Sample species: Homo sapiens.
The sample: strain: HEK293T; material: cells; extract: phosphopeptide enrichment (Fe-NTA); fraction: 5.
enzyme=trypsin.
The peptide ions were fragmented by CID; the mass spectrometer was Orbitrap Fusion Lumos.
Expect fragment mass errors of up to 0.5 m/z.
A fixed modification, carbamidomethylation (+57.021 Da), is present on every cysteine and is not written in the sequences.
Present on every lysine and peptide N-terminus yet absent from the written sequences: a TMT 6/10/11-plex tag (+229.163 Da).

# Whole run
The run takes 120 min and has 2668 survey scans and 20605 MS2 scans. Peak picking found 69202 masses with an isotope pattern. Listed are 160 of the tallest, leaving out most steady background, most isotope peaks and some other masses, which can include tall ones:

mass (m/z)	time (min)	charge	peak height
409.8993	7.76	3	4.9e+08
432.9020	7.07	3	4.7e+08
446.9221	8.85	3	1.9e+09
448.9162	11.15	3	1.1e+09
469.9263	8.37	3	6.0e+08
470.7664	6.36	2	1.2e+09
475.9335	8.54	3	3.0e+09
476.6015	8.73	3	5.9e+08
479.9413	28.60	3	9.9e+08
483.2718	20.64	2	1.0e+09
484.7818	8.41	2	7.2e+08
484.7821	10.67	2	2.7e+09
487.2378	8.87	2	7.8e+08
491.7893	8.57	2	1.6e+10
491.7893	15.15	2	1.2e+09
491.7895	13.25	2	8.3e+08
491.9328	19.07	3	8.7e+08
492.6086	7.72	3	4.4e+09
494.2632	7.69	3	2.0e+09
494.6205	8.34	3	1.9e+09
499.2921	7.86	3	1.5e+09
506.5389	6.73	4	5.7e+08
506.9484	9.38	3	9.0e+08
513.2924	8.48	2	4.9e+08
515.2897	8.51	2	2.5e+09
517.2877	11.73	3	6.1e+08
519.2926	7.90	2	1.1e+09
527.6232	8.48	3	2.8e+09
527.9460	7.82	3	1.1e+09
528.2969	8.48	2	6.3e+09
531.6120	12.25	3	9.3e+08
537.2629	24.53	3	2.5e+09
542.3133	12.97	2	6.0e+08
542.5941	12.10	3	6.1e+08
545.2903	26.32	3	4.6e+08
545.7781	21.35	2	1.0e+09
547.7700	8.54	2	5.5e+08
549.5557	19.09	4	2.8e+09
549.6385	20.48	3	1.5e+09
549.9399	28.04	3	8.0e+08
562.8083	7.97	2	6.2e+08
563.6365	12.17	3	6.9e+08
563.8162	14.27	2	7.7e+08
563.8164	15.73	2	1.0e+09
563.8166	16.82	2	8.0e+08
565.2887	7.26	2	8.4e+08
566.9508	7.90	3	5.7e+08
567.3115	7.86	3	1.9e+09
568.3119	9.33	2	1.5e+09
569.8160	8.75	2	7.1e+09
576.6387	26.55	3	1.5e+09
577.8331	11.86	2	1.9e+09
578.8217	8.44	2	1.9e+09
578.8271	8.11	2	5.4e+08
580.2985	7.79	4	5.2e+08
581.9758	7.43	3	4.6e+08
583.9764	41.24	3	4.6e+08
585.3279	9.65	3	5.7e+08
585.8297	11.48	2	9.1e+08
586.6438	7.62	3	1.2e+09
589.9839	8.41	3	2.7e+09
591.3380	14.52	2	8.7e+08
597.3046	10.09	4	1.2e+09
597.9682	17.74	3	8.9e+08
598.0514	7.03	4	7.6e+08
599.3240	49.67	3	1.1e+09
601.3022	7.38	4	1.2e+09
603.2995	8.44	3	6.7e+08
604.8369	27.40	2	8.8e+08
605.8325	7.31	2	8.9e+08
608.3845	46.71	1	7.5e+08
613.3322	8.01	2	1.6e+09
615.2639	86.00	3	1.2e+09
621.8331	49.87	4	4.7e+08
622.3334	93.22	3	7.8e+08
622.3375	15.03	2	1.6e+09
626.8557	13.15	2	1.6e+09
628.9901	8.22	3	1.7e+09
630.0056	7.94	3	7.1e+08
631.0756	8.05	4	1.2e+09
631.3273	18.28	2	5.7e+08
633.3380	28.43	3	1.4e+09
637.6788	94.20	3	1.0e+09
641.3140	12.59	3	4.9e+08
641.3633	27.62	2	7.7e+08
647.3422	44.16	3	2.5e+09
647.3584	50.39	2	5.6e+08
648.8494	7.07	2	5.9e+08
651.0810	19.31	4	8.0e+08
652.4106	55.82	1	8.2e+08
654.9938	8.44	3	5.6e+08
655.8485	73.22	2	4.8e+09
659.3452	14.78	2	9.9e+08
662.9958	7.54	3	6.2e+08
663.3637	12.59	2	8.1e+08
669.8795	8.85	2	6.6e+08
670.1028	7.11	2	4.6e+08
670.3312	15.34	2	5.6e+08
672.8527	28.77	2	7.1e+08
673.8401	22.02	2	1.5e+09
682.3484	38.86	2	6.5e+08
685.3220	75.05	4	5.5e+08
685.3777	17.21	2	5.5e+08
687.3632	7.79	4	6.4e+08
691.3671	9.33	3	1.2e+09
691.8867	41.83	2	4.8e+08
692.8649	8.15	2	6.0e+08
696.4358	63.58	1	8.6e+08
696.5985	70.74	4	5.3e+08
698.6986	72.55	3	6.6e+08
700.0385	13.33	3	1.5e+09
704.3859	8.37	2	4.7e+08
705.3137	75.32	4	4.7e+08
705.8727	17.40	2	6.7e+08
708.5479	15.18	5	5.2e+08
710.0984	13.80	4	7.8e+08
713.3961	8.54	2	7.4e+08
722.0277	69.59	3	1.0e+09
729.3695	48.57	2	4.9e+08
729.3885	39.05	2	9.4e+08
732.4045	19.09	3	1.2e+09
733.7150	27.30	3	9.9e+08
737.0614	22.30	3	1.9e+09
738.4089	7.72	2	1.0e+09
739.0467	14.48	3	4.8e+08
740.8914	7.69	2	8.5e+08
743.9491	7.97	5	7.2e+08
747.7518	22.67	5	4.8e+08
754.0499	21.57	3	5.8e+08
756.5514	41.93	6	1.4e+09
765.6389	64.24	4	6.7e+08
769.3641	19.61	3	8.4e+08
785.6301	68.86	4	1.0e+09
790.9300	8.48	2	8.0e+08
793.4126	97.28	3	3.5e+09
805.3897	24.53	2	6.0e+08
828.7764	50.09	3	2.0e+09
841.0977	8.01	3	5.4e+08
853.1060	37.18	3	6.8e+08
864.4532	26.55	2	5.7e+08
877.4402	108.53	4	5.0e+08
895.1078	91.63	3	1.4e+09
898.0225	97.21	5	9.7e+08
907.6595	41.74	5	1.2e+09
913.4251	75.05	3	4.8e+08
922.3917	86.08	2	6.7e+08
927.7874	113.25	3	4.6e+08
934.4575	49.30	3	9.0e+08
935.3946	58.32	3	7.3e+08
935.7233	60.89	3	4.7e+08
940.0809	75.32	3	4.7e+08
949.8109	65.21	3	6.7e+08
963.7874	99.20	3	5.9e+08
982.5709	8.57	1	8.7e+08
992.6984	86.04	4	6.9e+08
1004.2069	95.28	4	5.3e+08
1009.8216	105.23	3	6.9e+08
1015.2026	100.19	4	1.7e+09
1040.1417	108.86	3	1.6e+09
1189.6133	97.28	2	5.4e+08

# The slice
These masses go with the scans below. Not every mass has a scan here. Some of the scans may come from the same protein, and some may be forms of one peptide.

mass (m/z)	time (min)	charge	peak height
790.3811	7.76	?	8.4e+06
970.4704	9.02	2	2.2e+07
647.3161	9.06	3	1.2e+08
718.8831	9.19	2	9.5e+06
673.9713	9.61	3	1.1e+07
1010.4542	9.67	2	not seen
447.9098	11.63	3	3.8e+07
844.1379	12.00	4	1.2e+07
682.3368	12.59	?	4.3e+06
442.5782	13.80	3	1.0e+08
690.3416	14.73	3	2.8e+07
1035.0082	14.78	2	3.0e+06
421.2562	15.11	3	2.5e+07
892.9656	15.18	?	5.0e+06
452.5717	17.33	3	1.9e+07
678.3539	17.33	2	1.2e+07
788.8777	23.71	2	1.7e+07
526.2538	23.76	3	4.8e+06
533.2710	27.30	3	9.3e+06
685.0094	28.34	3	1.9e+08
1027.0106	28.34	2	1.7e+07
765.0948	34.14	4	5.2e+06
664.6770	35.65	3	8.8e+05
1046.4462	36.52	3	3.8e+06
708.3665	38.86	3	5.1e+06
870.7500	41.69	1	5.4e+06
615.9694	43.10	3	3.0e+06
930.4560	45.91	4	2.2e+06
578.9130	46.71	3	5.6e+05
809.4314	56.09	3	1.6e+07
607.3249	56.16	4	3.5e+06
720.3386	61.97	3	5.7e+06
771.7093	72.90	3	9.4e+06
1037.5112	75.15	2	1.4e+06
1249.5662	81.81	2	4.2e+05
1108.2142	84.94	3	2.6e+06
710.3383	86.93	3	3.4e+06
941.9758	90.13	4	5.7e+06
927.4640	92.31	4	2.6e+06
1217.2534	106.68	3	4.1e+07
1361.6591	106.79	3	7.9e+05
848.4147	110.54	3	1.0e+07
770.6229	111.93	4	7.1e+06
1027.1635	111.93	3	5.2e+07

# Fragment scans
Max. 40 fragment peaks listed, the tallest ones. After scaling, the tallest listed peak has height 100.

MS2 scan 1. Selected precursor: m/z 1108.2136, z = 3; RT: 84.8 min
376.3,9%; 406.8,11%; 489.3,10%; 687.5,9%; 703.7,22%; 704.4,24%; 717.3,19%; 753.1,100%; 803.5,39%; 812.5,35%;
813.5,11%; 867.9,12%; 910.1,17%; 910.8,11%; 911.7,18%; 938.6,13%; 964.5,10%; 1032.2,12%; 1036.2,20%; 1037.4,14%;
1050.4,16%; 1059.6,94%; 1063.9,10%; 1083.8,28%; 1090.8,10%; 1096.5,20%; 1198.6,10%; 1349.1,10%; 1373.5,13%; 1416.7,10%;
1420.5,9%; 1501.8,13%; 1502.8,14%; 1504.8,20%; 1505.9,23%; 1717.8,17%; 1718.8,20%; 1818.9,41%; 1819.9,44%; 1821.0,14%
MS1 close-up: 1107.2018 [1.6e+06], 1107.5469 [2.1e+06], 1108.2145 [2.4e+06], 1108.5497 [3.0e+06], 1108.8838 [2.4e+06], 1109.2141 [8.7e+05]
First choice: SVISTPSTEEIQSETPGDAQGS[+79.9663]PPELK
Conf.: 99%
Runners-up: none
Source protein: Chromatin assembly factor 1 subunit B (CHAF1B, Q13112)
Assignments:
- 753.1: y12++
- 1819.9: b15+ isotope
- 1818.9: b15+
- 803.5: y13++
- 812.5: y5+
- 1718.8: b14+ isotope
- 1096.5: y18++
- 1504.8: y12+
- 717.3: b5+
- 911.7: y15++
- 910.1: b15++
- 1717.8: b14+
- 1502.8: b12+ isotope
- 938.6: y7-H3PO4+
- 1501.8: b12+
- 1373.5: b11+
- 1032.2: y17++
- 867.9: y14++
- 813.5: y5+ isotope
- 406.8: y5++
- 489.3: y2+
- 687.5: b11++
- 376.3: y1+

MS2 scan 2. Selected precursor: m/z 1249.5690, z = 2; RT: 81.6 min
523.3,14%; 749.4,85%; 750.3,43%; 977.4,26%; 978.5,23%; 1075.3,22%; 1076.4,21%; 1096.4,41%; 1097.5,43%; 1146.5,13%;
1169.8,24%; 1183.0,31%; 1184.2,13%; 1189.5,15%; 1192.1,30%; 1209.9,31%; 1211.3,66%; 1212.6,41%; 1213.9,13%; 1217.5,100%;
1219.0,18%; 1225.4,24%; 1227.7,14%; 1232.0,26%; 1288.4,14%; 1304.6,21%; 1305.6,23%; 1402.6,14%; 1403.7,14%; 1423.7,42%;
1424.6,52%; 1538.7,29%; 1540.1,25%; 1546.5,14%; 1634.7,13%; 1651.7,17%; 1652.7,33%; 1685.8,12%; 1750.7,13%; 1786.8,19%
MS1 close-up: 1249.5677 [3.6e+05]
First choice: SQS[+79.9663]TTFNPDDMSEPEFK
Conf.: 30%
Runners-up: S[+79.9663]QSTTFNPDDMSEPEFK (confidence 20%); SQST[+79.9663]TFNPDDMSEPEFK (confidence 20%); SQSTT[+79.9663]FNPDDMSEPEFK (confidence 20%)
The doubt is over which residue is modified.
Source protein: Isoform 2 of Liprin-beta-1 (PPFIBP1, Q86W92-2) (or a close relative)
Assignments (best match):
- 749.4: y4+
- 1211.3: y8+
- 750.3: y4+ isotope
- 1423.7: y10+
- 1096.4: y7+
- 977.4: b7-H3PO4+
- 1075.3: b7+
- 1304.6: b10-H3PO4+
- 1651.7: b13-H3PO4+
- 1189.5: b9-H3PO4+
- 1403.7: b10+ isotope
- 523.3: y2+
- 1402.6: b10+

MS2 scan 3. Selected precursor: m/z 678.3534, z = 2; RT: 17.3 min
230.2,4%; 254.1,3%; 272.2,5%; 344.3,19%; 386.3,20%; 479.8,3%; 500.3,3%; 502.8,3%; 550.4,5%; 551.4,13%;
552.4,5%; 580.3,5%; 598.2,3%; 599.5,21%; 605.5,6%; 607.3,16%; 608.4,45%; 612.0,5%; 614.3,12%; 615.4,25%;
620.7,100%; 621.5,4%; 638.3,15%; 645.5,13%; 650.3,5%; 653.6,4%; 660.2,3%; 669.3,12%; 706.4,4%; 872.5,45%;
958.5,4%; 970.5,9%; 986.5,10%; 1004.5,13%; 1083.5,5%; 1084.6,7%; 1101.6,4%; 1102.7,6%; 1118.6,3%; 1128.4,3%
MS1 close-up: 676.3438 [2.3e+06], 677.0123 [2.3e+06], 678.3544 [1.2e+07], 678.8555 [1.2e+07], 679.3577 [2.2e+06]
First choice: RPS[+79.9663]TYGIPR
Conf.: 98%
Runners-up: none
Source protein: General transcription factor II-I (GTF2I, P78347)
Assignments:
- 872.5: y8-H3PO4+
- 386.3: b1+
- 669.3: p-H2O++
- 970.5: y8+
- 1084.6: b7+
- 605.5: y5+
- 552.4: b3-H3PO4+
- 650.3: b3+
- 1083.5: b8-H3PO4+
- 272.2: y2+
- 706.4: y6+
- 653.6: b4-H3PO4+

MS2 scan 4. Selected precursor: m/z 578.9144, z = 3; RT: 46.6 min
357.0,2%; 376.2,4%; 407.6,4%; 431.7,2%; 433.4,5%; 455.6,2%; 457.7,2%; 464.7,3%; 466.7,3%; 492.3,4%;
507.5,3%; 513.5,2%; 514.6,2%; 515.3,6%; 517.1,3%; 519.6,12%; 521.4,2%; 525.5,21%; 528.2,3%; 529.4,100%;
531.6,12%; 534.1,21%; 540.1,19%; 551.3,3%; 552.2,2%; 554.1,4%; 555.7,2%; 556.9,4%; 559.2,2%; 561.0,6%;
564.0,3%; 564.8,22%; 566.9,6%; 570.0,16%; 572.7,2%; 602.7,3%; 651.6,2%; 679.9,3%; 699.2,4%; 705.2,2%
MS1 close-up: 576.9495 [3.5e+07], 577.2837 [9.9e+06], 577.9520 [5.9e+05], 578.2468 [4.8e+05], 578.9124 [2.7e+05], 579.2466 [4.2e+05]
First choice: unassigned

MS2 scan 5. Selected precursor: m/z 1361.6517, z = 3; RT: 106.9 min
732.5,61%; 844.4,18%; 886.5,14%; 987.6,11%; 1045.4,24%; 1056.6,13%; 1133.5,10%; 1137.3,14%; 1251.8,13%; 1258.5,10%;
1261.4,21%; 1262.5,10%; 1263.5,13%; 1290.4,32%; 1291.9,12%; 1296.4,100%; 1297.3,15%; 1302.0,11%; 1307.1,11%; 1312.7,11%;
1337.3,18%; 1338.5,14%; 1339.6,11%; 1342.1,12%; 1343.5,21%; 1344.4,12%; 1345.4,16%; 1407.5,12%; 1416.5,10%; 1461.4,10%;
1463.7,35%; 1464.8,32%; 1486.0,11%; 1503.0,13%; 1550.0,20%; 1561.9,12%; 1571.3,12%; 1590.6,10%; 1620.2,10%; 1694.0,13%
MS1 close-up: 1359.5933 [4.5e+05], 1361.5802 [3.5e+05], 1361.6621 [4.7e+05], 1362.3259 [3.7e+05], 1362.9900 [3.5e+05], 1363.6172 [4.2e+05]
First choice: KSPDLGEYDPLTQADS[+79.9663]DES[+79.9663]EDDLVLNLQK via the M+1 peak
Conf.: 40%
Runners-up: KSPDLGEYDPLT[+79.9663]QADS[+79.9663]DESEDDLVLNLQK via the M+1 peak (confidence 20%); KSPDLGEYDPLTQ[+0.9840]ADS[+79.9663]DES[+79.9663]EDDLVLNLQK (confidence 10%); KSPDLGEYDPLT[+79.9663]QADSDES[+79.9663]EDDLVLNLQK via the M+1 peak (confidence 5%); something unlisted (confidence 25%)
Source protein: Protein FAM234B (FAM234B, A2RU67), if the peptide is right
Assignments (best match):
- 732.5: b9++
- 1463.7: b9+
- 1464.8: b9+ isotope
- 844.4: y5+
- 886.5: b4+
- 1137.3: b17-H3PO4++
- 1056.6: y7+ or b6+
- 1407.5: b21-H3PO4++
- 987.6: b14++
- 1620.2: b24++

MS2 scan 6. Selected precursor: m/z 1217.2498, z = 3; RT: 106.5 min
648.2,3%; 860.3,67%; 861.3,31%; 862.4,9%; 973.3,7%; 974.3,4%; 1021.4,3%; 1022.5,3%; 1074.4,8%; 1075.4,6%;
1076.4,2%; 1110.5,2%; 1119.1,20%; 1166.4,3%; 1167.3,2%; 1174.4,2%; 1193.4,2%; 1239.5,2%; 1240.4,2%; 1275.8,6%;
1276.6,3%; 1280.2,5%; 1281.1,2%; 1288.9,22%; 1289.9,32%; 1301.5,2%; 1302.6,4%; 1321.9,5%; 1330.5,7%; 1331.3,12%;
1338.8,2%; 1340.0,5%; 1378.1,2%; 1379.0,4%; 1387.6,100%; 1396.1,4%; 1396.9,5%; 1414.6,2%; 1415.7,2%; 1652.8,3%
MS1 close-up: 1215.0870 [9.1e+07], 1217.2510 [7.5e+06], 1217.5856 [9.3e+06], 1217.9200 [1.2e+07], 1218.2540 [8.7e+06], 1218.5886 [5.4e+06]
First choice: INSS[+79.9663]PNVNTTASGVEDLNIIQVTIPDDDNER
Conf.: 60%
Runners-up: INS[+79.9663]SPNVNTTASGVEDLNIIQVTIPDDDNER (confidence 15%); INSSPNVNTTAS[+79.9663]GVEDLNIIQVTIPDDDNER (confidence 5%); something unlisted (confidence 20%)
The doubt is over which residue is modified.
Source protein: General transcription factor II-I (GTF2I, P78347), if the peptide is right
Assignments (best match):
- 860.3: y7+
- 1289.9: b23-H3PO4++
- 861.3: y7+ isotope
- 1288.9: b22++
- 1074.4: y9+
- 973.3: y8+
- 1075.4: y9+ isotope
- 974.3: y8+ isotope
- 1021.4: b7+
- 648.2: y5+
- 1301.5: y11+
- 1415.7: y12+ isotope
- 1414.6: y12+

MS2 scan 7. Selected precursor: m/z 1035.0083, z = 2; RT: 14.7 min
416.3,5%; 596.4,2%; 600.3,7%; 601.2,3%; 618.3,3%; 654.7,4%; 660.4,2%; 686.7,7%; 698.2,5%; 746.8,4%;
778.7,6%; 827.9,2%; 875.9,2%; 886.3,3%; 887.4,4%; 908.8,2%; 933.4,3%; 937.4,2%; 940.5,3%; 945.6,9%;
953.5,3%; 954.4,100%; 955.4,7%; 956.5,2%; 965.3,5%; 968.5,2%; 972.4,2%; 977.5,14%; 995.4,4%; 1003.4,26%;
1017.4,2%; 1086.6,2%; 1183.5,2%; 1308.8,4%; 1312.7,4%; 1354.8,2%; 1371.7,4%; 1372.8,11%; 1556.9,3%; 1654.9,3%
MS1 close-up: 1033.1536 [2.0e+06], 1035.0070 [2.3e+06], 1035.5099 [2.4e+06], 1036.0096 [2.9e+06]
First choice: ADS[+79.9663]DGAKPEPVAM[+15.9949]AR
Conf.: 90%
Runners-up: none
Source protein: Hepatoma-derived growth factor-related protein 2 (HDGFL2, Q7Z4V5)
Assignments:
- 600.3: b4-H3PO4+
- 416.3: b2+
- 698.2: b4+
- 1371.7: y11+
- 886.3: y8+
- 601.2: b4-H3PO4+ isotope
- 660.4: y6+
- 1183.5: b7+

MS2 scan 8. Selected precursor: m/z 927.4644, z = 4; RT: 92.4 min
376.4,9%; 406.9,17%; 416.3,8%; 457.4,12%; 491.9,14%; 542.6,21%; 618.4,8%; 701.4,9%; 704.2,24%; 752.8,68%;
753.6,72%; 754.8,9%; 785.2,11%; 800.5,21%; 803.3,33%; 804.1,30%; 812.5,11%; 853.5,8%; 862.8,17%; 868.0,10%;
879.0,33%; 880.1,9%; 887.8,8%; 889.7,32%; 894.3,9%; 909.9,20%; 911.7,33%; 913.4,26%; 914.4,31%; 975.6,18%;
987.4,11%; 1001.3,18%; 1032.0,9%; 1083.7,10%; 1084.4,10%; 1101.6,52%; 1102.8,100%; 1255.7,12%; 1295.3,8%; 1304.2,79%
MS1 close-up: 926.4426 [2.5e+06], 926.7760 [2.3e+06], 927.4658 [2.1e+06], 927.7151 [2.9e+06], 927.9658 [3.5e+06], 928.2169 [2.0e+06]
Against scan 1, this peptide measures about 384.21 Da heavier. Recurring here: that scan's y1+, y5+, y5++, y12++, y13++, y14++, y15++ and y17++. Moved by the same mass: scan 1's b5+ to 1101.6 (b9+ here).
First choice: SVPTSVISTPSTEEIQSETPGDAQGS[+79.9663]PPELK
Conf.: 95%
Runners-up: none
Source protein: Chromatin assembly factor 1 subunit B (CHAF1B, Q13112)
Assignments:
- 752.8: y12++
- 1101.6: b9+
- 911.7: y15++
- 803.3: y13++
- 913.4: b7+
- 704.2: y12-H3PO4++ or y11++
- 800.5: b6+
- 975.6: y16++
- 406.9: y5++
- 457.4: b7++
- 987.4: b17++
- 812.5: y5+
- 868.0: y14++
- 1083.7: b9-H2O+
- 701.4: b5+
- 1032.0: y17++
- 376.4: y1+
- 618.4: y3+
- 416.3: b2+

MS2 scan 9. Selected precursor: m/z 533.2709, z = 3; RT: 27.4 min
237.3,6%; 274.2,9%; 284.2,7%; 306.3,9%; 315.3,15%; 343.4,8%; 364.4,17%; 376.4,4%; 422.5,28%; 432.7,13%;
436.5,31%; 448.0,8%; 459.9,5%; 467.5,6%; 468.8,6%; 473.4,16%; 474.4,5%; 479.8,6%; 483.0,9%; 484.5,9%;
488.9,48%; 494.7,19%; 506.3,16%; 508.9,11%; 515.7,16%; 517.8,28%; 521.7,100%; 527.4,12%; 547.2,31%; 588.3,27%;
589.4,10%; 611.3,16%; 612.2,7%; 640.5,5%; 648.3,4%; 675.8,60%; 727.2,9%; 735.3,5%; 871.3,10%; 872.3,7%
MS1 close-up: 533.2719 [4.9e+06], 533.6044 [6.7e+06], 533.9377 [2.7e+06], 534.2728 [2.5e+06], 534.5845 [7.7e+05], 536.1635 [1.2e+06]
First choice: ETQPWSS[+79.9663]PK
Conf.: 98%
Runners-up: none
Source protein: Neurofibromin (NF1, P21359)
Assignments:
- 436.5: b5++
- 588.3: b3+
- 364.4: y4++
- 473.4: y2+
- 315.3: y4-H3PO4++
- 527.4: p-H2O+++
- 871.3: b5+
- 589.4: b3+ isotope
- 727.2: y4+
- 343.4: b4++
- 479.8: b6++
- 237.3: y2++
- 474.4: y2+ isotope
- 376.4: y1+

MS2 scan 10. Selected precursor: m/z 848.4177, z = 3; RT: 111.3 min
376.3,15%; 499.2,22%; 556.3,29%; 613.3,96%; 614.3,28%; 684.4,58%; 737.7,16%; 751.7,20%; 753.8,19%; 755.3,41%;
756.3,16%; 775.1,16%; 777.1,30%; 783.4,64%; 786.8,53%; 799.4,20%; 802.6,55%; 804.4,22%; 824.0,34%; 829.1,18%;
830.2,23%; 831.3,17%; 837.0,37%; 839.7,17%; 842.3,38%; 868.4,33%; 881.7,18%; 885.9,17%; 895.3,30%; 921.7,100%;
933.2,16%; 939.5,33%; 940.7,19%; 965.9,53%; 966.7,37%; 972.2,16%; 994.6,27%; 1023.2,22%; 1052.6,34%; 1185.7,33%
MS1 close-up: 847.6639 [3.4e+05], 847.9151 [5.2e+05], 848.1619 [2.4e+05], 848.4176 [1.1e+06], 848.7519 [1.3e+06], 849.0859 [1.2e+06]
First choice: LLGLELALS[+79.9663]S[+79.9663]DAESAAGGPAGVR
Conf.: 90%
Runners-up: none
Source protein: Microtubule cross-linking factor 2 (MTCL2, O94964)
Assignments:
- 613.3: y7+
- 684.4: y8+
- 802.6: b13-H3PO4++ or y16++
- 965.9: b16++
- 786.8: b12++
- 755.3: y9+
- 1052.6: b8+
- 868.4: b6+
- 939.5: b7+
- 895.3: y18++ or b14++
- 556.3: y6+
- 614.3: y7+ isotope
- 994.6: b17++
- 1023.2: b18++
- 499.2: y5+
- 751.7: b11++
- 940.7: b7+ isotope
- 753.8: y16-H3PO4++
- 881.7: b15-H3PO4++
- 885.9: b14-H2O++ or y18-H2O++
- 756.3: y9+ isotope

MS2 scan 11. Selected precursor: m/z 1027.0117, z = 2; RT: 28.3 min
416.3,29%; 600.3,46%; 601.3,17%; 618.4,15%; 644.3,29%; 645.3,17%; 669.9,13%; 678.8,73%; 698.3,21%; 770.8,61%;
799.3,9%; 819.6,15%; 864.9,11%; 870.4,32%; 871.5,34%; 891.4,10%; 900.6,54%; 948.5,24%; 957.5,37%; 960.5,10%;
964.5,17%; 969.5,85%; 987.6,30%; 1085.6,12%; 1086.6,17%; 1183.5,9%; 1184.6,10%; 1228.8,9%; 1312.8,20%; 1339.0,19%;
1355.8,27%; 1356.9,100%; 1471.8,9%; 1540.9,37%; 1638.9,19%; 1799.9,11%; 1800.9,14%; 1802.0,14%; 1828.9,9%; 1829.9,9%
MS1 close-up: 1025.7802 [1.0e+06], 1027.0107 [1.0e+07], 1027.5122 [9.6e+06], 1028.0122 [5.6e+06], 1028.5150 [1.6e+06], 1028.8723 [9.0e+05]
Against scan 7, this peptide measures about 15.99 Da lighter. The peaks in common include scan 7's b2+, b4+ and b7+. Shifted by that mass: scan 7's y6+ to 644.3, y8+ to 870.4, y11+ to 1355.8.
First choice: ADS[+79.9663]DGAKPEPVAMAR
Conf.: 90%
Runners-up: none
Source protein: Hepatoma-derived growth factor-related protein 2 (HDGFL2, Q7Z4V5)
Assignments:
- 678.8: y11++
- 770.8: y13-H3PO4++
- 600.3: b4-H3PO4+
- 870.4: y8+
- 416.3: b2+
- 644.3: y6+
- 1355.8: y11+
- 698.3: b4+
- 601.3: b4-H3PO4+ isotope
- 819.6: y13++
- 1085.6: b7-H3PO4+
- 1183.5: b7+

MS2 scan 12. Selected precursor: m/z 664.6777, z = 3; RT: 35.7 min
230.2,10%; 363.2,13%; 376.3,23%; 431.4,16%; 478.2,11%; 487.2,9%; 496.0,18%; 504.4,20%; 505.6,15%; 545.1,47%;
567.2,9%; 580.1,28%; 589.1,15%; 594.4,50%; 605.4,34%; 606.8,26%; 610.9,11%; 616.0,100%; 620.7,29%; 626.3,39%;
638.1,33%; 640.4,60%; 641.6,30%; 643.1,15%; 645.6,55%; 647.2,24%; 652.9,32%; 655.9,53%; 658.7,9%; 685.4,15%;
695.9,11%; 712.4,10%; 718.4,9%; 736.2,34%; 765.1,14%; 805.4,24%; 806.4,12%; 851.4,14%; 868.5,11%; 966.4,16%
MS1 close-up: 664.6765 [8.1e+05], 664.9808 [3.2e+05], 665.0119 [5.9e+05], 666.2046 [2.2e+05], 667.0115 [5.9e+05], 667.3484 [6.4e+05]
First choice: NRES[+79.9663]YEVSLTQK
Conf.: 95%
Runners-up: none
Source protein: OCIA domain-containing protein 1 (OCIAD1, Q9NX40)
Assignments:
- 645.6: b9-H3PO4++
- 594.4: b7++
- 545.1: b6++ or b7-H3PO4++
- 605.4: y3+
- 638.1: b8++
- 805.4: y5+
- 376.3: y1+
- 504.4: y2+
- 496.0: b6-H3PO4++
- 431.4: b5-H3PO4++
- 685.4: b9-H2O++
- 589.1: b8-H3PO4++
- 806.4: y5+ isotope
- 695.9: b10-H3PO4++
- 718.4: y4+

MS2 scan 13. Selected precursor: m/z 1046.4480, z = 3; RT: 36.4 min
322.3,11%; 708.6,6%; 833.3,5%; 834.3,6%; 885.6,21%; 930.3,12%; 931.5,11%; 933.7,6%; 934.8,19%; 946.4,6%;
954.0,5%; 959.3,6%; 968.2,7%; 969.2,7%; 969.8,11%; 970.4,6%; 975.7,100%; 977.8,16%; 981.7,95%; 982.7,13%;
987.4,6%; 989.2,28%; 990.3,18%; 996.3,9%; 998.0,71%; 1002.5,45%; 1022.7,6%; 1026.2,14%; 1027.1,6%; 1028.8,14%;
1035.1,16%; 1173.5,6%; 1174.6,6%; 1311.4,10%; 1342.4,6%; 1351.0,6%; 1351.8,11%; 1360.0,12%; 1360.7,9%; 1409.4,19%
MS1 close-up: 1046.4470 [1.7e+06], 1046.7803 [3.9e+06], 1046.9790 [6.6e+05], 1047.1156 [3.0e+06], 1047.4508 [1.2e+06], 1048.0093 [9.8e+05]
First choice: VDSSTNSS[+79.9663]PSPQQSESLS[+79.9663]PAHTSDFR
Conf.: 15%
Runners-up: VDSSTNSSPS[+79.9663]PQQSESLS[+79.9663]PAHTSDFR (confidence 15%); VDS[+79.9663]STNSSPSPQQSESLS[+79.9663]PAHTSDFR (confidence 5%); VDSS[+79.9663]TNSSPSPQQSESLS[+79.9663]PAHTSDFR (confidence 5%); something unlisted (confidence 60%)
The doubt is over which residue is modified.
Source protein: B-cell CLL/lymphoma 7 protein family member B (BCL7B, Q9BQE9), if the peptide is right
Assignments (best match):
- 885.6: y15++
- 1409.4: y12-NH3+
- 977.8: y17++
- 1026.2: y18++
- 1360.0: b24-H3PO4++
- 930.3: y8+
- 322.3: y2+
- 1351.0: b23++
- 708.6: y13-H3PO4++
- 1173.5: b10-H3PO4+
- 933.7: y16++
- 1174.6: b10-H3PO4+ isotope

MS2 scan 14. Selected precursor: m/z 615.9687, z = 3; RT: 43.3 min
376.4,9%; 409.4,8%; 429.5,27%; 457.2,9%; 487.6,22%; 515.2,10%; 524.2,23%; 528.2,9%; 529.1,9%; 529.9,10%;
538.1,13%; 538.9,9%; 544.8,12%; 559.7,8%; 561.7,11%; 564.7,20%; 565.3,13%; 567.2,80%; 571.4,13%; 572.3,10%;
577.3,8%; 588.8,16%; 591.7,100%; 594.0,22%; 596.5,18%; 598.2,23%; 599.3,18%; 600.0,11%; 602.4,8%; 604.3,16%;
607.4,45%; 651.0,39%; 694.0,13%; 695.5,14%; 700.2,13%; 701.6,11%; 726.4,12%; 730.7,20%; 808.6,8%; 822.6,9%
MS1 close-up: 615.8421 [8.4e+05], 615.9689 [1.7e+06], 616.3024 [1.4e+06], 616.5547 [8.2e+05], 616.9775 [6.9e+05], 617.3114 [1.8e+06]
First choice: GVM[+15.9949]AVTAVTATAAS[+79.9663]DR
Conf.: 90%
Runners-up: none
Source protein: Hepatoma-derived growth factor-related protein 2 (HDGFL2, Q7Z4V5)
Assignments:
- 651.0: b12-H2O++
- 604.3: b4+
- 695.5: b13++
- 700.2: y6+
- 515.2: b3-H2O+
- 528.2: y4+
- 457.2: y3+

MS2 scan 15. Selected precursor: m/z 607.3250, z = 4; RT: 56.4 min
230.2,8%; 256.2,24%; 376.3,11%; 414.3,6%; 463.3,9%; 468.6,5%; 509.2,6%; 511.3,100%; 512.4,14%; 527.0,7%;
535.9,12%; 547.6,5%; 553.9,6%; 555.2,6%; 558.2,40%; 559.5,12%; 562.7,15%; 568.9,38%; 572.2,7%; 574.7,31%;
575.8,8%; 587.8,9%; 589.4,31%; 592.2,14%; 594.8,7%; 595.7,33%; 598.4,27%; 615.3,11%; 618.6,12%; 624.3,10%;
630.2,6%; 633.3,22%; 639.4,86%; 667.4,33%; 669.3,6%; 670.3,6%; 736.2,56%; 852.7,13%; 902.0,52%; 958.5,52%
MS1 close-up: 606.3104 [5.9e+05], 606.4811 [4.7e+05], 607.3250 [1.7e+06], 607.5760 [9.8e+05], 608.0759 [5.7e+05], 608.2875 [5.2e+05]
First choice: AGQEPS[+79.9663]PKPGTDVIPAAPR
Conf.: 90%
Runners-up: none
Source protein: FLYWCH-type zinc finger-containing protein 1 (FLYWCH1, Q4VC44)
Assignments:
- 511.3: y5+
- 902.0: b13++
- 667.4: b8++ or b9-H3PO4++
- 256.2: y5++
- 512.4: y5+ isotope
- 852.7: b12++
- 618.6: b8-H3PO4++
- 615.3: b4+
- 624.3: y6+
- 414.3: y4+
- 547.6: y11++

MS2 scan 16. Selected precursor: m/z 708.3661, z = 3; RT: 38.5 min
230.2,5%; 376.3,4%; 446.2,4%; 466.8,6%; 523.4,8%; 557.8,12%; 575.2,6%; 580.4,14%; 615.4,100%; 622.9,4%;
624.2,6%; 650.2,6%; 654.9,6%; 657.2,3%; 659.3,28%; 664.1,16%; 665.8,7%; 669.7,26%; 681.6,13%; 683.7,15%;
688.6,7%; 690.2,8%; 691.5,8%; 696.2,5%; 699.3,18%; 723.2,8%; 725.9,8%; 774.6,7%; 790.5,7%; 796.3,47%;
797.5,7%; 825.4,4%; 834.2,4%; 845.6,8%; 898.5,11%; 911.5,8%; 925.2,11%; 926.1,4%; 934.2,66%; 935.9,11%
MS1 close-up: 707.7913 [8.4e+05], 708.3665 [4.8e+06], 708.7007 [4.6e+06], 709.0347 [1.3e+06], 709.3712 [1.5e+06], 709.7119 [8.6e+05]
First choice: SEEKIS[+79.9663]DSEGFK
Conf.: 99%
Runners-up: none
Source protein: Splicing factor, proline- and glutamine-rich (SFPQ, P23246)
Assignments:
- 615.4: b7-H3PO4++
- 796.3: y5+
- 659.3: b8-H3PO4++
- 699.3: b8-NH3++ or b8-H2O++
- 664.1: b7++
- 580.4: y3+
- 557.8: b6-H3PO4++
- 691.5: y4-H2O+
- 911.5: y6+
- 523.4: y2+
- 723.2: b9-H3PO4++
- 725.9: y9-H3PO4++
- 797.5: y5+ isotope
- 790.5: y10-H3PO4++
- 466.8: b4++
- 575.2: b3+
- 376.3: y1+
- 446.2: b2+
- 825.4: b11-H3PO4++

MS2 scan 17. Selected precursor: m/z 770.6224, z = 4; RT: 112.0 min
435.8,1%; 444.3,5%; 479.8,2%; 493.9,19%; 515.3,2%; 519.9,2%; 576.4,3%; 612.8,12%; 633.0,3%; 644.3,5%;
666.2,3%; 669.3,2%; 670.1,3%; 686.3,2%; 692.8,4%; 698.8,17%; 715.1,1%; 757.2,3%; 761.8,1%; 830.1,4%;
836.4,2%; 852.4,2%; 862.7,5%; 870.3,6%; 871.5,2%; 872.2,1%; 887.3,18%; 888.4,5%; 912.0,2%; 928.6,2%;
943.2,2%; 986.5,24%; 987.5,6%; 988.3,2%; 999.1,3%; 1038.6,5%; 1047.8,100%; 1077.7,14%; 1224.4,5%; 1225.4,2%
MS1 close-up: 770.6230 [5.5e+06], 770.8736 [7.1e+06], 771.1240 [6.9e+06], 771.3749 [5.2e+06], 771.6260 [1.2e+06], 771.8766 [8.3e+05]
First choice: WVEENVPSSVTDVALPALLDS[+79.9663]DEER
Conf.: 99%
Runners-up: none
Source protein: Transmembrane protein 87A (TMEM87A, Q8NBN3)
Assignments:
- 1047.8: y19++
- 986.5: b6+
- 493.9: b6++
- 887.3: b5+
- 612.8: y10++
- 987.5: b6+ isotope
- 870.3: b5-NH3+
- 888.4: b5+ isotope
- 644.3: b3+
- 1224.4: y10+
- 830.1: y6+
- 943.2: y7+
- 871.5: b5-NH3+ isotope
- 479.8: y8-H3PO4++
- 669.3: y11++
- 1225.4: y10+ isotope

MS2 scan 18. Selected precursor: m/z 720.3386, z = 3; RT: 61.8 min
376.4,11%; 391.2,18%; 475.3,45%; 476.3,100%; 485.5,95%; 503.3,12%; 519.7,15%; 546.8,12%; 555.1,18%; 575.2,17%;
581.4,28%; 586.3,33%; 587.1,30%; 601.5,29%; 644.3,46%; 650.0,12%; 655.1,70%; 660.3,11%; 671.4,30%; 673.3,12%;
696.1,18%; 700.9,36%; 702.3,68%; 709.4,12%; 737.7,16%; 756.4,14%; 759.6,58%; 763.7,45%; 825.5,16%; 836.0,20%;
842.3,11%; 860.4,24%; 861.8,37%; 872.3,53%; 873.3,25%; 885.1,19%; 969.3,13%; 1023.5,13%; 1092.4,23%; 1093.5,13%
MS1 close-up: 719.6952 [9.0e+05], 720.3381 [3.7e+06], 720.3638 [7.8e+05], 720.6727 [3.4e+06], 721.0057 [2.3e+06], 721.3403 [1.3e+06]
First choice: SNSGLATYS[+79.9663]PPMGPVSER
Conf.: 99%
Runners-up: none
Source protein: Neurofibromin (NF1, P21359)
Assignments:
- 485.5: y9++
- 872.3: y8+
- 644.3: y6+
- 700.9: y12++
- 601.5: y11-H3PO4++
- 873.3: y8+ isotope
- 860.4: b7+
- 836.0: b15-H3PO4++
- 885.1: b15++
- 391.2: y3+
- 575.2: b4+
- 737.7: b13-H3PO4++
- 519.7: y10-H3PO4++
- 1023.5: b8+
- 969.3: y9+
- 546.8: b9-H3PO4++
- 709.4: b12-H3PO4++

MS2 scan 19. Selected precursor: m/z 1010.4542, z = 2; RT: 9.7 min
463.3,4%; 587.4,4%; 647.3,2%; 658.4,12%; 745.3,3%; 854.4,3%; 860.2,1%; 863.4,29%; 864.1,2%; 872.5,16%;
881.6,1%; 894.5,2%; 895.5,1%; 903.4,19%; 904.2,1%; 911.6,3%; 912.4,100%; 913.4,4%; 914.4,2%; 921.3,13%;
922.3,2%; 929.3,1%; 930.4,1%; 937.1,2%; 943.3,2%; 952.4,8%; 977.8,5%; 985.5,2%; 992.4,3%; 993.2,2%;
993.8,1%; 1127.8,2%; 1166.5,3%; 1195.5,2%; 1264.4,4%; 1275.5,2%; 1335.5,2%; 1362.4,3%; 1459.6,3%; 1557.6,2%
First choice: no peptide assigned

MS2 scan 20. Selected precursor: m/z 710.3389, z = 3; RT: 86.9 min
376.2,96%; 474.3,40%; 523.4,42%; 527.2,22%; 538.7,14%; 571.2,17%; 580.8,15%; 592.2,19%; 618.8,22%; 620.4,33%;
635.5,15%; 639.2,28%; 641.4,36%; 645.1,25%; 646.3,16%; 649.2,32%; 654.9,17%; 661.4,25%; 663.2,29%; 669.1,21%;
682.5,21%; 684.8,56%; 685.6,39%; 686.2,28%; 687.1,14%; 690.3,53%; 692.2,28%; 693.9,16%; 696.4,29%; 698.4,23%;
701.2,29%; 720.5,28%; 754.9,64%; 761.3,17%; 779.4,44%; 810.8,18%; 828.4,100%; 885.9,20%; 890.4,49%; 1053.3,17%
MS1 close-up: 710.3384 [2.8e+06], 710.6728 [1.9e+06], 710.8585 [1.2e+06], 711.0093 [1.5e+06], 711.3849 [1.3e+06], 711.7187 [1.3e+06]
First choice: LPSS[+79.9663]PVYEDAAS[+79.9663]FK
Conf.: 75%
Runners-up: LPS[+79.9663]SPVYEDAAS[+79.9663]FK (confidence 20%)
The doubt is over which residue is modified.
Source protein: Src substrate cortactin (CTTN, Q14247)
Assignments (best match):
- 828.4: b13-H3PO4++
- 376.2: y1+
- 754.9: b12-H3PO4++
- 684.8: b10++
- 690.3: y3+
- 890.4: b6+
- 523.4: y2+
- 474.3: y6++
- 620.4: y8++
- 649.2: b9++
- 720.5: b11++
- 527.2: b3+ or b7++
- 592.2: y3-H3PO4+ or b8++
- 761.3: y4+
- 571.2: y8-H3PO4++
- 538.7: y7++

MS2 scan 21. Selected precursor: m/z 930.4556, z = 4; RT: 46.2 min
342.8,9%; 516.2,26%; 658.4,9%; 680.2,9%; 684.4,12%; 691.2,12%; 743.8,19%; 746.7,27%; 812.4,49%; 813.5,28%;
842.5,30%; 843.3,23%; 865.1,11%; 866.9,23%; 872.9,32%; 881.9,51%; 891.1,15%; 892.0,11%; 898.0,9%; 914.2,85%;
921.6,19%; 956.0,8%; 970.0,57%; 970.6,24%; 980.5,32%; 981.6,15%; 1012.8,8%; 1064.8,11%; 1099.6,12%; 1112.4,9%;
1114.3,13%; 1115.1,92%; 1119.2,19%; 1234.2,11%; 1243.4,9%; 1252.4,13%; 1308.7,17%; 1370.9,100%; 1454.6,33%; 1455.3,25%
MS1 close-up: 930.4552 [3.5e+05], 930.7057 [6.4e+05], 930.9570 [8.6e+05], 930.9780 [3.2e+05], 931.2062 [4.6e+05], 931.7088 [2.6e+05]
First choice: TGQPAQPAPSAQQPPRPPASPDEPSVAASS[+79.9663]VGSSR
Conf.: 15%
Runners-up: TGQPAQPAPSAQQPPRPPAS[+79.9663]PDEPSVAASSVGSSR (confidence 15%); TGQPAQPAPSAQQPPRPPASPDEPSVAASSVGS[+79.9663]SR (confidence 15%); TGQPAQPAPSAQQPPRPPASPDEPSVAASSVGSS[+79.9663]R (confidence 15%); something unlisted (confidence 40%)
The doubt is over which residue is modified.
Source protein: Microtubule cross-linking factor 2 (MTCL2, O94964), if the peptide is right
Assignments (best match):
- 914.2: y27+++
- 970.0: b17++ or y29+++
- 881.9: y18-H2O++ or y26+++
- 812.4: b6+
- 1454.6: y29++
- 980.5: b8+
- 842.5: y17++
- 813.5: b6+ isotope
- 516.2: b3+
- 921.6: b16++
- 981.6: b8+ isotope
- 891.1: y18++
- 1114.3: y22++
- 684.4: b5+
- 342.8: b5++
- 1012.8: y30+++

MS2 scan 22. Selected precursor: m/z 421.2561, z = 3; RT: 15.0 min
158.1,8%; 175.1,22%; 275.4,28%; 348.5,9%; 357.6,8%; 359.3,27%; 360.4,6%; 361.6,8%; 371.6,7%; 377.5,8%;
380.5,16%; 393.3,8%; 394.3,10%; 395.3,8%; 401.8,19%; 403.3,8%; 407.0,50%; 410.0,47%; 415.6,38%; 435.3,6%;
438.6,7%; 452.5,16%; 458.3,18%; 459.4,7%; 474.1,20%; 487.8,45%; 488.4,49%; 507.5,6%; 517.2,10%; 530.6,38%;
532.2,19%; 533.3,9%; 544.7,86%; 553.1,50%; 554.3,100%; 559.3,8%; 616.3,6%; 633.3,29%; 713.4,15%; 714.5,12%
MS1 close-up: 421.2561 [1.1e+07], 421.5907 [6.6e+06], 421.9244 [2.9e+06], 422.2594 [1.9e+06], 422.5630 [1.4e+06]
First choice: YRPGTVALR
Conf.: 98%
Runners-up: none
Source protein: Histone H3.3 (H3-3A, P84243) (or a close relative)
Assignments:
- 544.7: b8++
- 487.8: b7++
- 415.6: p-H2O+++
- 275.4: b2++
- 359.3: y3+
- 175.1: y1+
- 532.2: b2-NH3+
- 458.3: y4+
- 452.5: b6++
- 713.4: y7+
- 393.3: b1+
- 559.3: y5+
- 357.6: y7++
- 158.1: y1-NH3+
- 459.4: y4+ isotope
- 616.3: y6+
- 435.3: y8++
- 360.4: y3+ isotope

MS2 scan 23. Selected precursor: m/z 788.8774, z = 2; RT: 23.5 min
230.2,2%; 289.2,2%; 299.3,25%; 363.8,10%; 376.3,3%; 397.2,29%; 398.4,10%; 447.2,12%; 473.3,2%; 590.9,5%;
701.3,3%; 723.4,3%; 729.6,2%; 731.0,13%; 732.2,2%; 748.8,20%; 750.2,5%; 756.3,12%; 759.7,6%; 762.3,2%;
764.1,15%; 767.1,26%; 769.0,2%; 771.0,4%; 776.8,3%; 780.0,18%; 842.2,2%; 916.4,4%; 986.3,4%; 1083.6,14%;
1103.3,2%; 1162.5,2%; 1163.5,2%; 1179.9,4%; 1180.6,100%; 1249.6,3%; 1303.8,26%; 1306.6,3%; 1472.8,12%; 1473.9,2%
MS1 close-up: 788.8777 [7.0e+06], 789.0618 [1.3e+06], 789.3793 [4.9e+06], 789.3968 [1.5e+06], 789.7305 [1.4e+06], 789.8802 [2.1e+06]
First choice: S[+79.9663]PPPGMGLNQNR
Conf.: 90%
Runners-up: none
Source protein: Splicing factor, proline- and glutamine-rich (SFPQ, P23246)
Assignments:
- 1180.6: y11+
- 397.2: b1+
- 780.0: p-H2O++
- 1083.6: y10+
- 398.4: b1+ isotope
- 590.9: y11++
- 986.3: y9+
- 916.4: b7-NH3+
- 701.3: y6+
- 1162.5: y11-H2O+
- 289.2: y2+

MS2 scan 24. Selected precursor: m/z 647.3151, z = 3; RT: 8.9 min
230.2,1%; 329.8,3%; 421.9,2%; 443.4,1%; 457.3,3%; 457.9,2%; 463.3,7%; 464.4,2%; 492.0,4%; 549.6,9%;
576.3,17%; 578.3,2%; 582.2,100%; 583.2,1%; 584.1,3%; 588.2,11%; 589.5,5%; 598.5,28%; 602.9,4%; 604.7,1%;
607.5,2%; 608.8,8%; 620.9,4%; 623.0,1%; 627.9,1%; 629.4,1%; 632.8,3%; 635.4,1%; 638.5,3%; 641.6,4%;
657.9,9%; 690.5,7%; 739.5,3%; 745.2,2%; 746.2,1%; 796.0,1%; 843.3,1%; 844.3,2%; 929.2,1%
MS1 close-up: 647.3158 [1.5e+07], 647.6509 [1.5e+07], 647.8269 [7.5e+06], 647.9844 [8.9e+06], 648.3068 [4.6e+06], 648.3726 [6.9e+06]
First choice: KAPSAS[+79.9663]DS[+79.9663]DSK
Conf.: 95%
Runners-up: none
Source protein: Hepatoma-derived growth factor-related protein 2 (HDGFL2, Q7Z4V5)
Assignments:
- 598.5: b7++
- 549.6: y7++ or b7-H3PO4++
- 690.5: b9-H3PO4++
- 463.3: y2+
- 589.5: b7-H2O++
- 492.0: b6-H3PO4++
- 329.8: b2++
- 739.5: b9++
- 457.3: b5++
- 745.2: y4+
- 464.4: y2+ isotope
- 746.2: y4+ isotope

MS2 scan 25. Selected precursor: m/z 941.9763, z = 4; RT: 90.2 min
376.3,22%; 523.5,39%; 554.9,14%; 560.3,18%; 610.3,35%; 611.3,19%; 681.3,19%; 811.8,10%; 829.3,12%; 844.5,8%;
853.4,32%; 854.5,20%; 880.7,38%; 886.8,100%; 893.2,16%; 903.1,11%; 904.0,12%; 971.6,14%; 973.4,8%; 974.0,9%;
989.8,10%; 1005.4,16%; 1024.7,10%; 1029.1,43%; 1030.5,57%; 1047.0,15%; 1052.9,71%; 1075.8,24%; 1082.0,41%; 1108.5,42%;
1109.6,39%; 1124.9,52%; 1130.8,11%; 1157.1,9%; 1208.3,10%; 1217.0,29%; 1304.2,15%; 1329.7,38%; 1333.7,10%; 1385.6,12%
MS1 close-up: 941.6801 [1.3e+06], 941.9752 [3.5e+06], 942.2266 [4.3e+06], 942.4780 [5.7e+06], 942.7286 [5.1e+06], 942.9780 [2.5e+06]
First choice: TQTPPVSPAPQPTEERLPSS[+79.9663]PVYEDAASFK
Conf.: 70%
Runners-up: TQTPPVSPAPQPTEERLPS[+79.9663]SPVYEDAASFK (confidence 15%); TQTPPVSPAPQPTEERLPSSPVY[+79.9663]EDAASFK (confidence 5%)
The doubt is over which residue is modified.
Source protein: Src substrate cortactin (CTTN, Q14247)
Assignments (best match):
- 886.8: y21+++ or b15-H2O++
- 1052.9: y16++
- 1030.5: b17++
- 1108.5: b9+
- 523.5: y2+
- 610.3: y3+
- 853.4: b6+
- 1217.0: y19++
- 376.3: y1+
- 854.5: b6+ isotope
- 681.3: y4+
- 560.3: b3+
- 1304.2: b22++
- 554.9: b9++
- 971.6: y24+++
- 1385.6: b23++
- 1333.7: b11+
- 811.8: y19+++
- 1157.1: b20-H3PO4++
- 973.4: b16++

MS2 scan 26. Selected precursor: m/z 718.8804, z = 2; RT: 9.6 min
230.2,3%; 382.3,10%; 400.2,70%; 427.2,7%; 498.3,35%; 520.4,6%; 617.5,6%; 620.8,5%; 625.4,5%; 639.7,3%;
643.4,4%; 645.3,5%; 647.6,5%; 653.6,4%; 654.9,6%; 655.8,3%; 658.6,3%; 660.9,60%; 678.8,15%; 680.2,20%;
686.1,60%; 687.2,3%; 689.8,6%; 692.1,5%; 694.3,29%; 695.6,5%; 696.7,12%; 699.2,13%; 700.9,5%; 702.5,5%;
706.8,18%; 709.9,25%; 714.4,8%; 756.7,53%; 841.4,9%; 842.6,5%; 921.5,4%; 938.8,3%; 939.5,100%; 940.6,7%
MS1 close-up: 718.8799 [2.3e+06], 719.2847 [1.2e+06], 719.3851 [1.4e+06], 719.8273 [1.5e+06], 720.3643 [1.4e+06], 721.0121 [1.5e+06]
First choice: ST[+79.9663]PQPPSGK
Conf.: 55%
Runners-up: S[+79.9663]TPQPPSGK (confidence 40%)
The doubt is over which residue is modified.
Source protein: General transcription factor IIF subunit 1 (GTF2F1, P35269)
Assignments (best match):
- 939.5: y7+
- 400.2: b2-H3PO4+
- 498.3: b2+
- 709.9: p-H2O++
- 714.4: y5+
- 940.6: y7+ isotope
- 520.4: y3+
- 617.5: y4+
- 625.4: b4-H3PO4+
- 921.5: y7-H2O+

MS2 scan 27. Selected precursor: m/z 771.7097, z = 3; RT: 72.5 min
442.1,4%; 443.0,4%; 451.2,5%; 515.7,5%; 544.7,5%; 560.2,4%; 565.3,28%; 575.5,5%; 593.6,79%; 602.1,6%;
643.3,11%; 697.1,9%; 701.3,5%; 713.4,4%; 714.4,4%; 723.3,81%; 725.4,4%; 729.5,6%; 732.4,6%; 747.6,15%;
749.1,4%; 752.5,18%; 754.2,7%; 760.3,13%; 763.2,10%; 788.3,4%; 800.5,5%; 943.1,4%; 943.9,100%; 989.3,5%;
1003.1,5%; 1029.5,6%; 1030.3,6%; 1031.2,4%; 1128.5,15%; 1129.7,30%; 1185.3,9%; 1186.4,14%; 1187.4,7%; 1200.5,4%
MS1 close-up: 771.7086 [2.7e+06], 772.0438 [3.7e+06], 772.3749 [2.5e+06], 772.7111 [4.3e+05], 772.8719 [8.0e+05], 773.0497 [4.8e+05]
First choice: DALGDSLQVPVS[+79.9663]PSSTTSSR
Conf.: 80%
Runners-up: something unlisted (confidence 20%)
Source protein: PALM2-AKAP2 fusion protein (PALM2AKAP2, Q9Y2D5), if the peptide is right
Assignments:
- 593.6: y11++
- 1128.5: b9+
- 760.3: a6+
- 643.3: y12++
- 763.2: y14++
- 1185.3: y11+
- 1029.5: b8+
- 989.3: y9+
- 701.3: b5+
- 714.4: y14-H3PO4++
- 725.4: y7+
- 788.3: b6+

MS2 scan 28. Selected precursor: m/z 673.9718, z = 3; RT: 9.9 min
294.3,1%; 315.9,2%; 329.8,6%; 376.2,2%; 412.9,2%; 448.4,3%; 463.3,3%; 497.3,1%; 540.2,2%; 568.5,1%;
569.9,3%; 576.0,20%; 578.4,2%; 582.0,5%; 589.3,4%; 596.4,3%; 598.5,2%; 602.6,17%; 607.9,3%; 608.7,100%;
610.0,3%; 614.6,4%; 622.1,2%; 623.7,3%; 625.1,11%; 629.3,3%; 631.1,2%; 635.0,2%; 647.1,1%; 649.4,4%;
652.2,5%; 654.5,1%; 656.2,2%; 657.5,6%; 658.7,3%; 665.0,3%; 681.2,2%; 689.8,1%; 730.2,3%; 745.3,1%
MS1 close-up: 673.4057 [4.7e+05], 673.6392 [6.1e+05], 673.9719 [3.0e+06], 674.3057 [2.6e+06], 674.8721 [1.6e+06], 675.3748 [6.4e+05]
First choice: not identified

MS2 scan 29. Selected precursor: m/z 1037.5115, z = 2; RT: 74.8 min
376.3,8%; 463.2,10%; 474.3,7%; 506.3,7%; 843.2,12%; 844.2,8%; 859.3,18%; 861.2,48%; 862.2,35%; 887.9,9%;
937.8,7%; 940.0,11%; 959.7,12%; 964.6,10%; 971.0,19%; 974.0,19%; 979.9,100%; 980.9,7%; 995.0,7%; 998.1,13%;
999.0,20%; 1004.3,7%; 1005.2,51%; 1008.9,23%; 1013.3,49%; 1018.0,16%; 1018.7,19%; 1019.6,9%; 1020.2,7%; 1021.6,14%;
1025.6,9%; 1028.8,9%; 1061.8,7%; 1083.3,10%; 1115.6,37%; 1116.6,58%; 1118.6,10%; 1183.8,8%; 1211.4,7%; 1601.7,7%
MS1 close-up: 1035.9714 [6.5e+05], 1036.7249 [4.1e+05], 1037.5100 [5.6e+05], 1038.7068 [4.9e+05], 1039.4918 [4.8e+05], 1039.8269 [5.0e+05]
First choice: EDSGS[+79.9663]SSPPGVFLEK
Conf.: 25%
Runners-up: EDS[+79.9663]GSSSPPGVFLEK (confidence 25%); EDSGSSS[+79.9663]PPGVFLEK (confidence 20%); EDSGSS[+79.9663]SPPGVFLEK (confidence 20%)
The doubt is over which residue is modified.
Source protein: Rho GTPase-activating protein 39 (ARHGAP39, Q9C0H5)
Assignments (best match):
- 861.2: b7-H3PO4+
- 1115.6: y8+
- 1018.7: y7+
- 1028.8: p-H2O++
- 1019.6: y7+ isotope
- 376.3: y1+
- 474.3: b2+
- 1211.4: b11-H3PO4+

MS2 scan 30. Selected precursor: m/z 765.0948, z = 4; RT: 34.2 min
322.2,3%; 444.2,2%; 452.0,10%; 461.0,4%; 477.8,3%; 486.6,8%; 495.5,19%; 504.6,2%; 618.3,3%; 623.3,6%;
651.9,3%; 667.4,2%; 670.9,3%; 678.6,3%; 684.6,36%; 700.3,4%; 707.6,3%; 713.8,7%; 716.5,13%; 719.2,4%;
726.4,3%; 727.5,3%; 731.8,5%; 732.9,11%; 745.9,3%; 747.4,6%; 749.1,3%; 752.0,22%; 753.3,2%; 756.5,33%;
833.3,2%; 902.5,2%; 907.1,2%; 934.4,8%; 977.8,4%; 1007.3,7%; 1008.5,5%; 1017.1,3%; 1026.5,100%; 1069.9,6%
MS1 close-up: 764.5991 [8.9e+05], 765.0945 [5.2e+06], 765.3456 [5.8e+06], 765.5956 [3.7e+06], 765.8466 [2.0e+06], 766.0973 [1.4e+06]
First choice: VDSSTNSSPSPQQSESLS[+79.9663]PAHTSDFR
Conf.: 25%
Runners-up: VDSSTNSSPS[+79.9663]PQQSESLSPAHTSDFR (confidence 20%); VDSSTNSSPSPQQSESLSPAHTS[+79.9663]DFR (confidence 15%); VDSSTNSSPSPQQSES[+79.9663]LSPAHTSDFR (confidence 10%); something unlisted (confidence 30%)
The doubt is over which residue is modified.
Source protein: B-cell CLL/lymphoma 7 protein family member B (BCL7B, Q9BQE9), if the peptide is right
Assignments (best match):
- 684.6: y18+++
- 934.4: y16++
- 1007.3: b8+
- 1008.5: b8+ isotope
- 719.2: b5+
- 618.3: b4+
- 322.2: y2+
- 444.2: b2+

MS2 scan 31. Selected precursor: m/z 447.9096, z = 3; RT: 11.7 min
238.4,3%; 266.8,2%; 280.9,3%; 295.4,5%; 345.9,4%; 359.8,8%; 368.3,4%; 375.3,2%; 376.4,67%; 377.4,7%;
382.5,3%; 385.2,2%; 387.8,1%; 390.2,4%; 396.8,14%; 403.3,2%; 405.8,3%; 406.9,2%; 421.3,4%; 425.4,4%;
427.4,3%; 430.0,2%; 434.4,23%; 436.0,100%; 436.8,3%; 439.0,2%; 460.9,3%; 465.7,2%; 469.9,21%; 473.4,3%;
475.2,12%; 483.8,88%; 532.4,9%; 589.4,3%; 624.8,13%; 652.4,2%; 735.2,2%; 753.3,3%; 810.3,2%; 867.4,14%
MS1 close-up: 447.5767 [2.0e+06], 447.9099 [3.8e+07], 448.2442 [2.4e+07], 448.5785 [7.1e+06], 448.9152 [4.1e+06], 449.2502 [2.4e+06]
First choice: S[+79.9663]APSTGGVK
Conf.: 65%
Runners-up: SAPS[+79.9663]TGGVK (confidence 30%)
The doubt is over which residue is modified.
Source protein: Histone H3.3 (H3-3A, P84243)
Assignments (best match):
- 483.8: b8++
- 376.4: y1+
- 434.4: b7++
- 867.4: b7+
- 396.8: b6-H2O++
- 532.4: y3+
- 377.4: y1+ isotope
- 295.4: y4++
- 368.3: b5-H2O++
- 345.9: y5++
- 589.4: y4+
- 405.8: b6++
- 753.3: b5+
- 473.4: y8++
- 652.4: b4+
- 810.3: b6+

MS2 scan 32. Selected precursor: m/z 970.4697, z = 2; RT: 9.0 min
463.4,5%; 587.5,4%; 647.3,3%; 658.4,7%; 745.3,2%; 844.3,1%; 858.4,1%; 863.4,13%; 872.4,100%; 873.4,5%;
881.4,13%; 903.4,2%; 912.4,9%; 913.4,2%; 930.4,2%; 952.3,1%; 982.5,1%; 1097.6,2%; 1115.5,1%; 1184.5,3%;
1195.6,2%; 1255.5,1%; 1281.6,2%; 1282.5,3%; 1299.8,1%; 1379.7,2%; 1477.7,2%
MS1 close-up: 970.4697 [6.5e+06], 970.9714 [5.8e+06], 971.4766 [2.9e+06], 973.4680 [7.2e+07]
First choice: KAPSAS[+79.9663]DS[+79.9663]DSK
Conf.: 65%
Runners-up: KAPS[+79.9663]ASDS[+79.9663]DSK (confidence 30%)
The doubt is over which residue is modified.
Source protein: Hepatoma-derived growth factor-related protein 2 (HDGFL2, Q7Z4V5)
Assignments (best match):
- 658.4: b2+
- 463.4: y2+
- 587.5: b1+
- 1184.5: y9-H3PO4+
- 1282.5: y9+
- 647.3: y4-H3PO4+
- 1097.6: b7-H3PO4+
- 1195.6: b7+
- 745.3: y4+
- 1379.7: b9-H3PO4+
- 1477.7: b9+
- 1255.5: y10-H3PO4+

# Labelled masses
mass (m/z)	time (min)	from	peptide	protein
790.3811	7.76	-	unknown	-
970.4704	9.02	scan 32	KAPSAS[+79.9663]DS[+79.9663]DSK (site uncertain)	HDGFL2
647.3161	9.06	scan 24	KAPSAS[+79.9663]DS[+79.9663]DSK	HDGFL2
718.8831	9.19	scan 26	ST[+79.9663]PQPPSGK (site uncertain)	GTF2F1
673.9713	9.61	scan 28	unknown	-
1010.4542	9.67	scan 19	unknown	-
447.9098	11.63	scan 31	S[+79.9663]APSTGGVK (site uncertain)	H3-3A
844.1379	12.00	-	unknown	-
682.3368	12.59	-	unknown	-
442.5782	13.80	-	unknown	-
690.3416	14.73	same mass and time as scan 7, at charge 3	ADS[+79.9663]DGAKPEPVAM[+15.9949]AR	HDGFL2
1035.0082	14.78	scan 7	ADS[+79.9663]DGAKPEPVAM[+15.9949]AR	HDGFL2
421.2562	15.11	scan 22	YRPGTVALR	H3-3A (or a close relative)
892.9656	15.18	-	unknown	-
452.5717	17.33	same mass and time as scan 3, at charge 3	RPS[+79.9663]TYGIPR	GTF2I
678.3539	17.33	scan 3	RPS[+79.9663]TYGIPR	GTF2I
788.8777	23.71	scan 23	S[+79.9663]PPPGMGLNQNR	SFPQ
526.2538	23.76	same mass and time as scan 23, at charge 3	S[+79.9663]PPPGMGLNQNR	SFPQ
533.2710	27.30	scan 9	ETQPWSS[+79.9663]PK	NF1
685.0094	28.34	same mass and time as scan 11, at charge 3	ADS[+79.9663]DGAKPEPVAMAR	HDGFL2
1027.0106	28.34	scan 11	ADS[+79.9663]DGAKPEPVAMAR	HDGFL2
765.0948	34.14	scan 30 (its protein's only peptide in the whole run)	VDSSTNSSPSPQQSESLS[+79.9663]PAHTSDFR (only a guess)	BCL7B, if the peptide is right (rests on one peptide)
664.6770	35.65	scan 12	NRES[+79.9663]YEVSLTQK	OCIAD1
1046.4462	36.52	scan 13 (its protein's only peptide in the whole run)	VDSSTNSS[+79.9663]PSPQQSESLS[+79.9663]PAHTSDFR (only a guess)	BCL7B, if the peptide is right (rests on one peptide)
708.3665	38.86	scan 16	SEEKIS[+79.9663]DSEGFK	SFPQ
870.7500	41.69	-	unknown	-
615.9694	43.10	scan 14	GVM[+15.9949]AVTAVTATAAS[+79.9663]DR	HDGFL2
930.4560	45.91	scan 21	TGQPAQPAPSAQQPPRPPASPDEPSVAASS[+79.9663]VGSSR (only a guess)	MTCL2, if the peptide is right
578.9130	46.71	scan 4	unknown	-
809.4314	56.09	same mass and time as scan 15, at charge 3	AGQEPS[+79.9663]PKPGTDVIPAAPR	FLYWCH1
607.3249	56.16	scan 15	AGQEPS[+79.9663]PKPGTDVIPAAPR	FLYWCH1
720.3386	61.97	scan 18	SNSGLATYS[+79.9663]PPMGPVSER	NF1
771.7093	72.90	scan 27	DALGDSLQVPVS[+79.9663]PSSTTSSR (uncertain)	PALM2AKAP2, if the peptide is right
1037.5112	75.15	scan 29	EDSGS[+79.9663]SSPPGVFLEK (site uncertain)	ARHGAP39
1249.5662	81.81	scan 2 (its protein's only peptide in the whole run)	SQS[+79.9663]TTFNPDDMSEPEFK (site uncertain)	PPFIBP1 (or a close relative) (rests on one peptide)
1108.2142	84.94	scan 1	SVISTPSTEEIQSETPGDAQGS[+79.9663]PPELK	CHAF1B
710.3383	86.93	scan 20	LPSS[+79.9663]PVYEDAAS[+79.9663]FK (site uncertain)	CTTN
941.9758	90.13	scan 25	TQTPPVSPAPQPTEERLPSS[+79.9663]PVYEDAASFK (site uncertain)	CTTN
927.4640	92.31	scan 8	SVPTSVISTPSTEEIQSETPGDAQGS[+79.9663]PPELK	CHAF1B
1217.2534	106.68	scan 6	INSS[+79.9663]PNVNTTASGVEDLNIIQVTIPDDDNER (uncertain)	GTF2I, if the peptide is right
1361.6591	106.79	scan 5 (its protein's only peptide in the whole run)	KSPDLGEYDPLTQADS[+79.9663]DES[+79.9663]EDDLVLNLQK via the M+1 peak (only a guess)	FAM234B, if the peptide is right (rests on one peptide)
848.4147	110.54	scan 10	LLGLELALS[+79.9663]S[+79.9663]DAESAAGGPAGVR	MTCL2
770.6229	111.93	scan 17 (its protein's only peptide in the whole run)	WVEENVPSSVTDVALPALLDS[+79.9663]DEER	TMEM87A (rests on one peptide)
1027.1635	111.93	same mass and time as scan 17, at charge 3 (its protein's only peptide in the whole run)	WVEENVPSSVTDVALPALLDS[+79.9663]DEER	TMEM87A (rests on one peptide)

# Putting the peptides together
- Scans 1 and 8: 2 peptides of Chromatin assembly factor 1 subunit B (CHAF1B, Q13112). These scans cover residues 513-543 of its 559 residues.
- Scans 7, 11, 14, 24 and 32: 3 peptides of Hepatoma-derived growth factor-related protein 2 (HDGFL2, Q7Z4V5). These scans cover residues 124-139 and 227-252 of its 671 residues.
- Scans 9 and 18: 2 peptides of Neurofibromin (NF1, P21359). These scans cover residues 856-873 and 2490-2498 of its 2839 residues.
- Scans 16 and 23: 2 peptides of Splicing factor, proline- and glutamine-rich (SFPQ, P23246). These scans cover residues 33-44 and 268-279 of its 707 residues.
- Scans 20 and 25: 2 peptides of Src substrate cortactin (CTTN, Q14247). These scans cover residues 399-428 of its 550 residues.
- Scans 22 and 31: 2 peptides of Histone H3.3 (H3-3A, P84243). These scans cover residues 29-37 and 42-50 of its 136 residues. 1 of the peptides could also come from a close relative.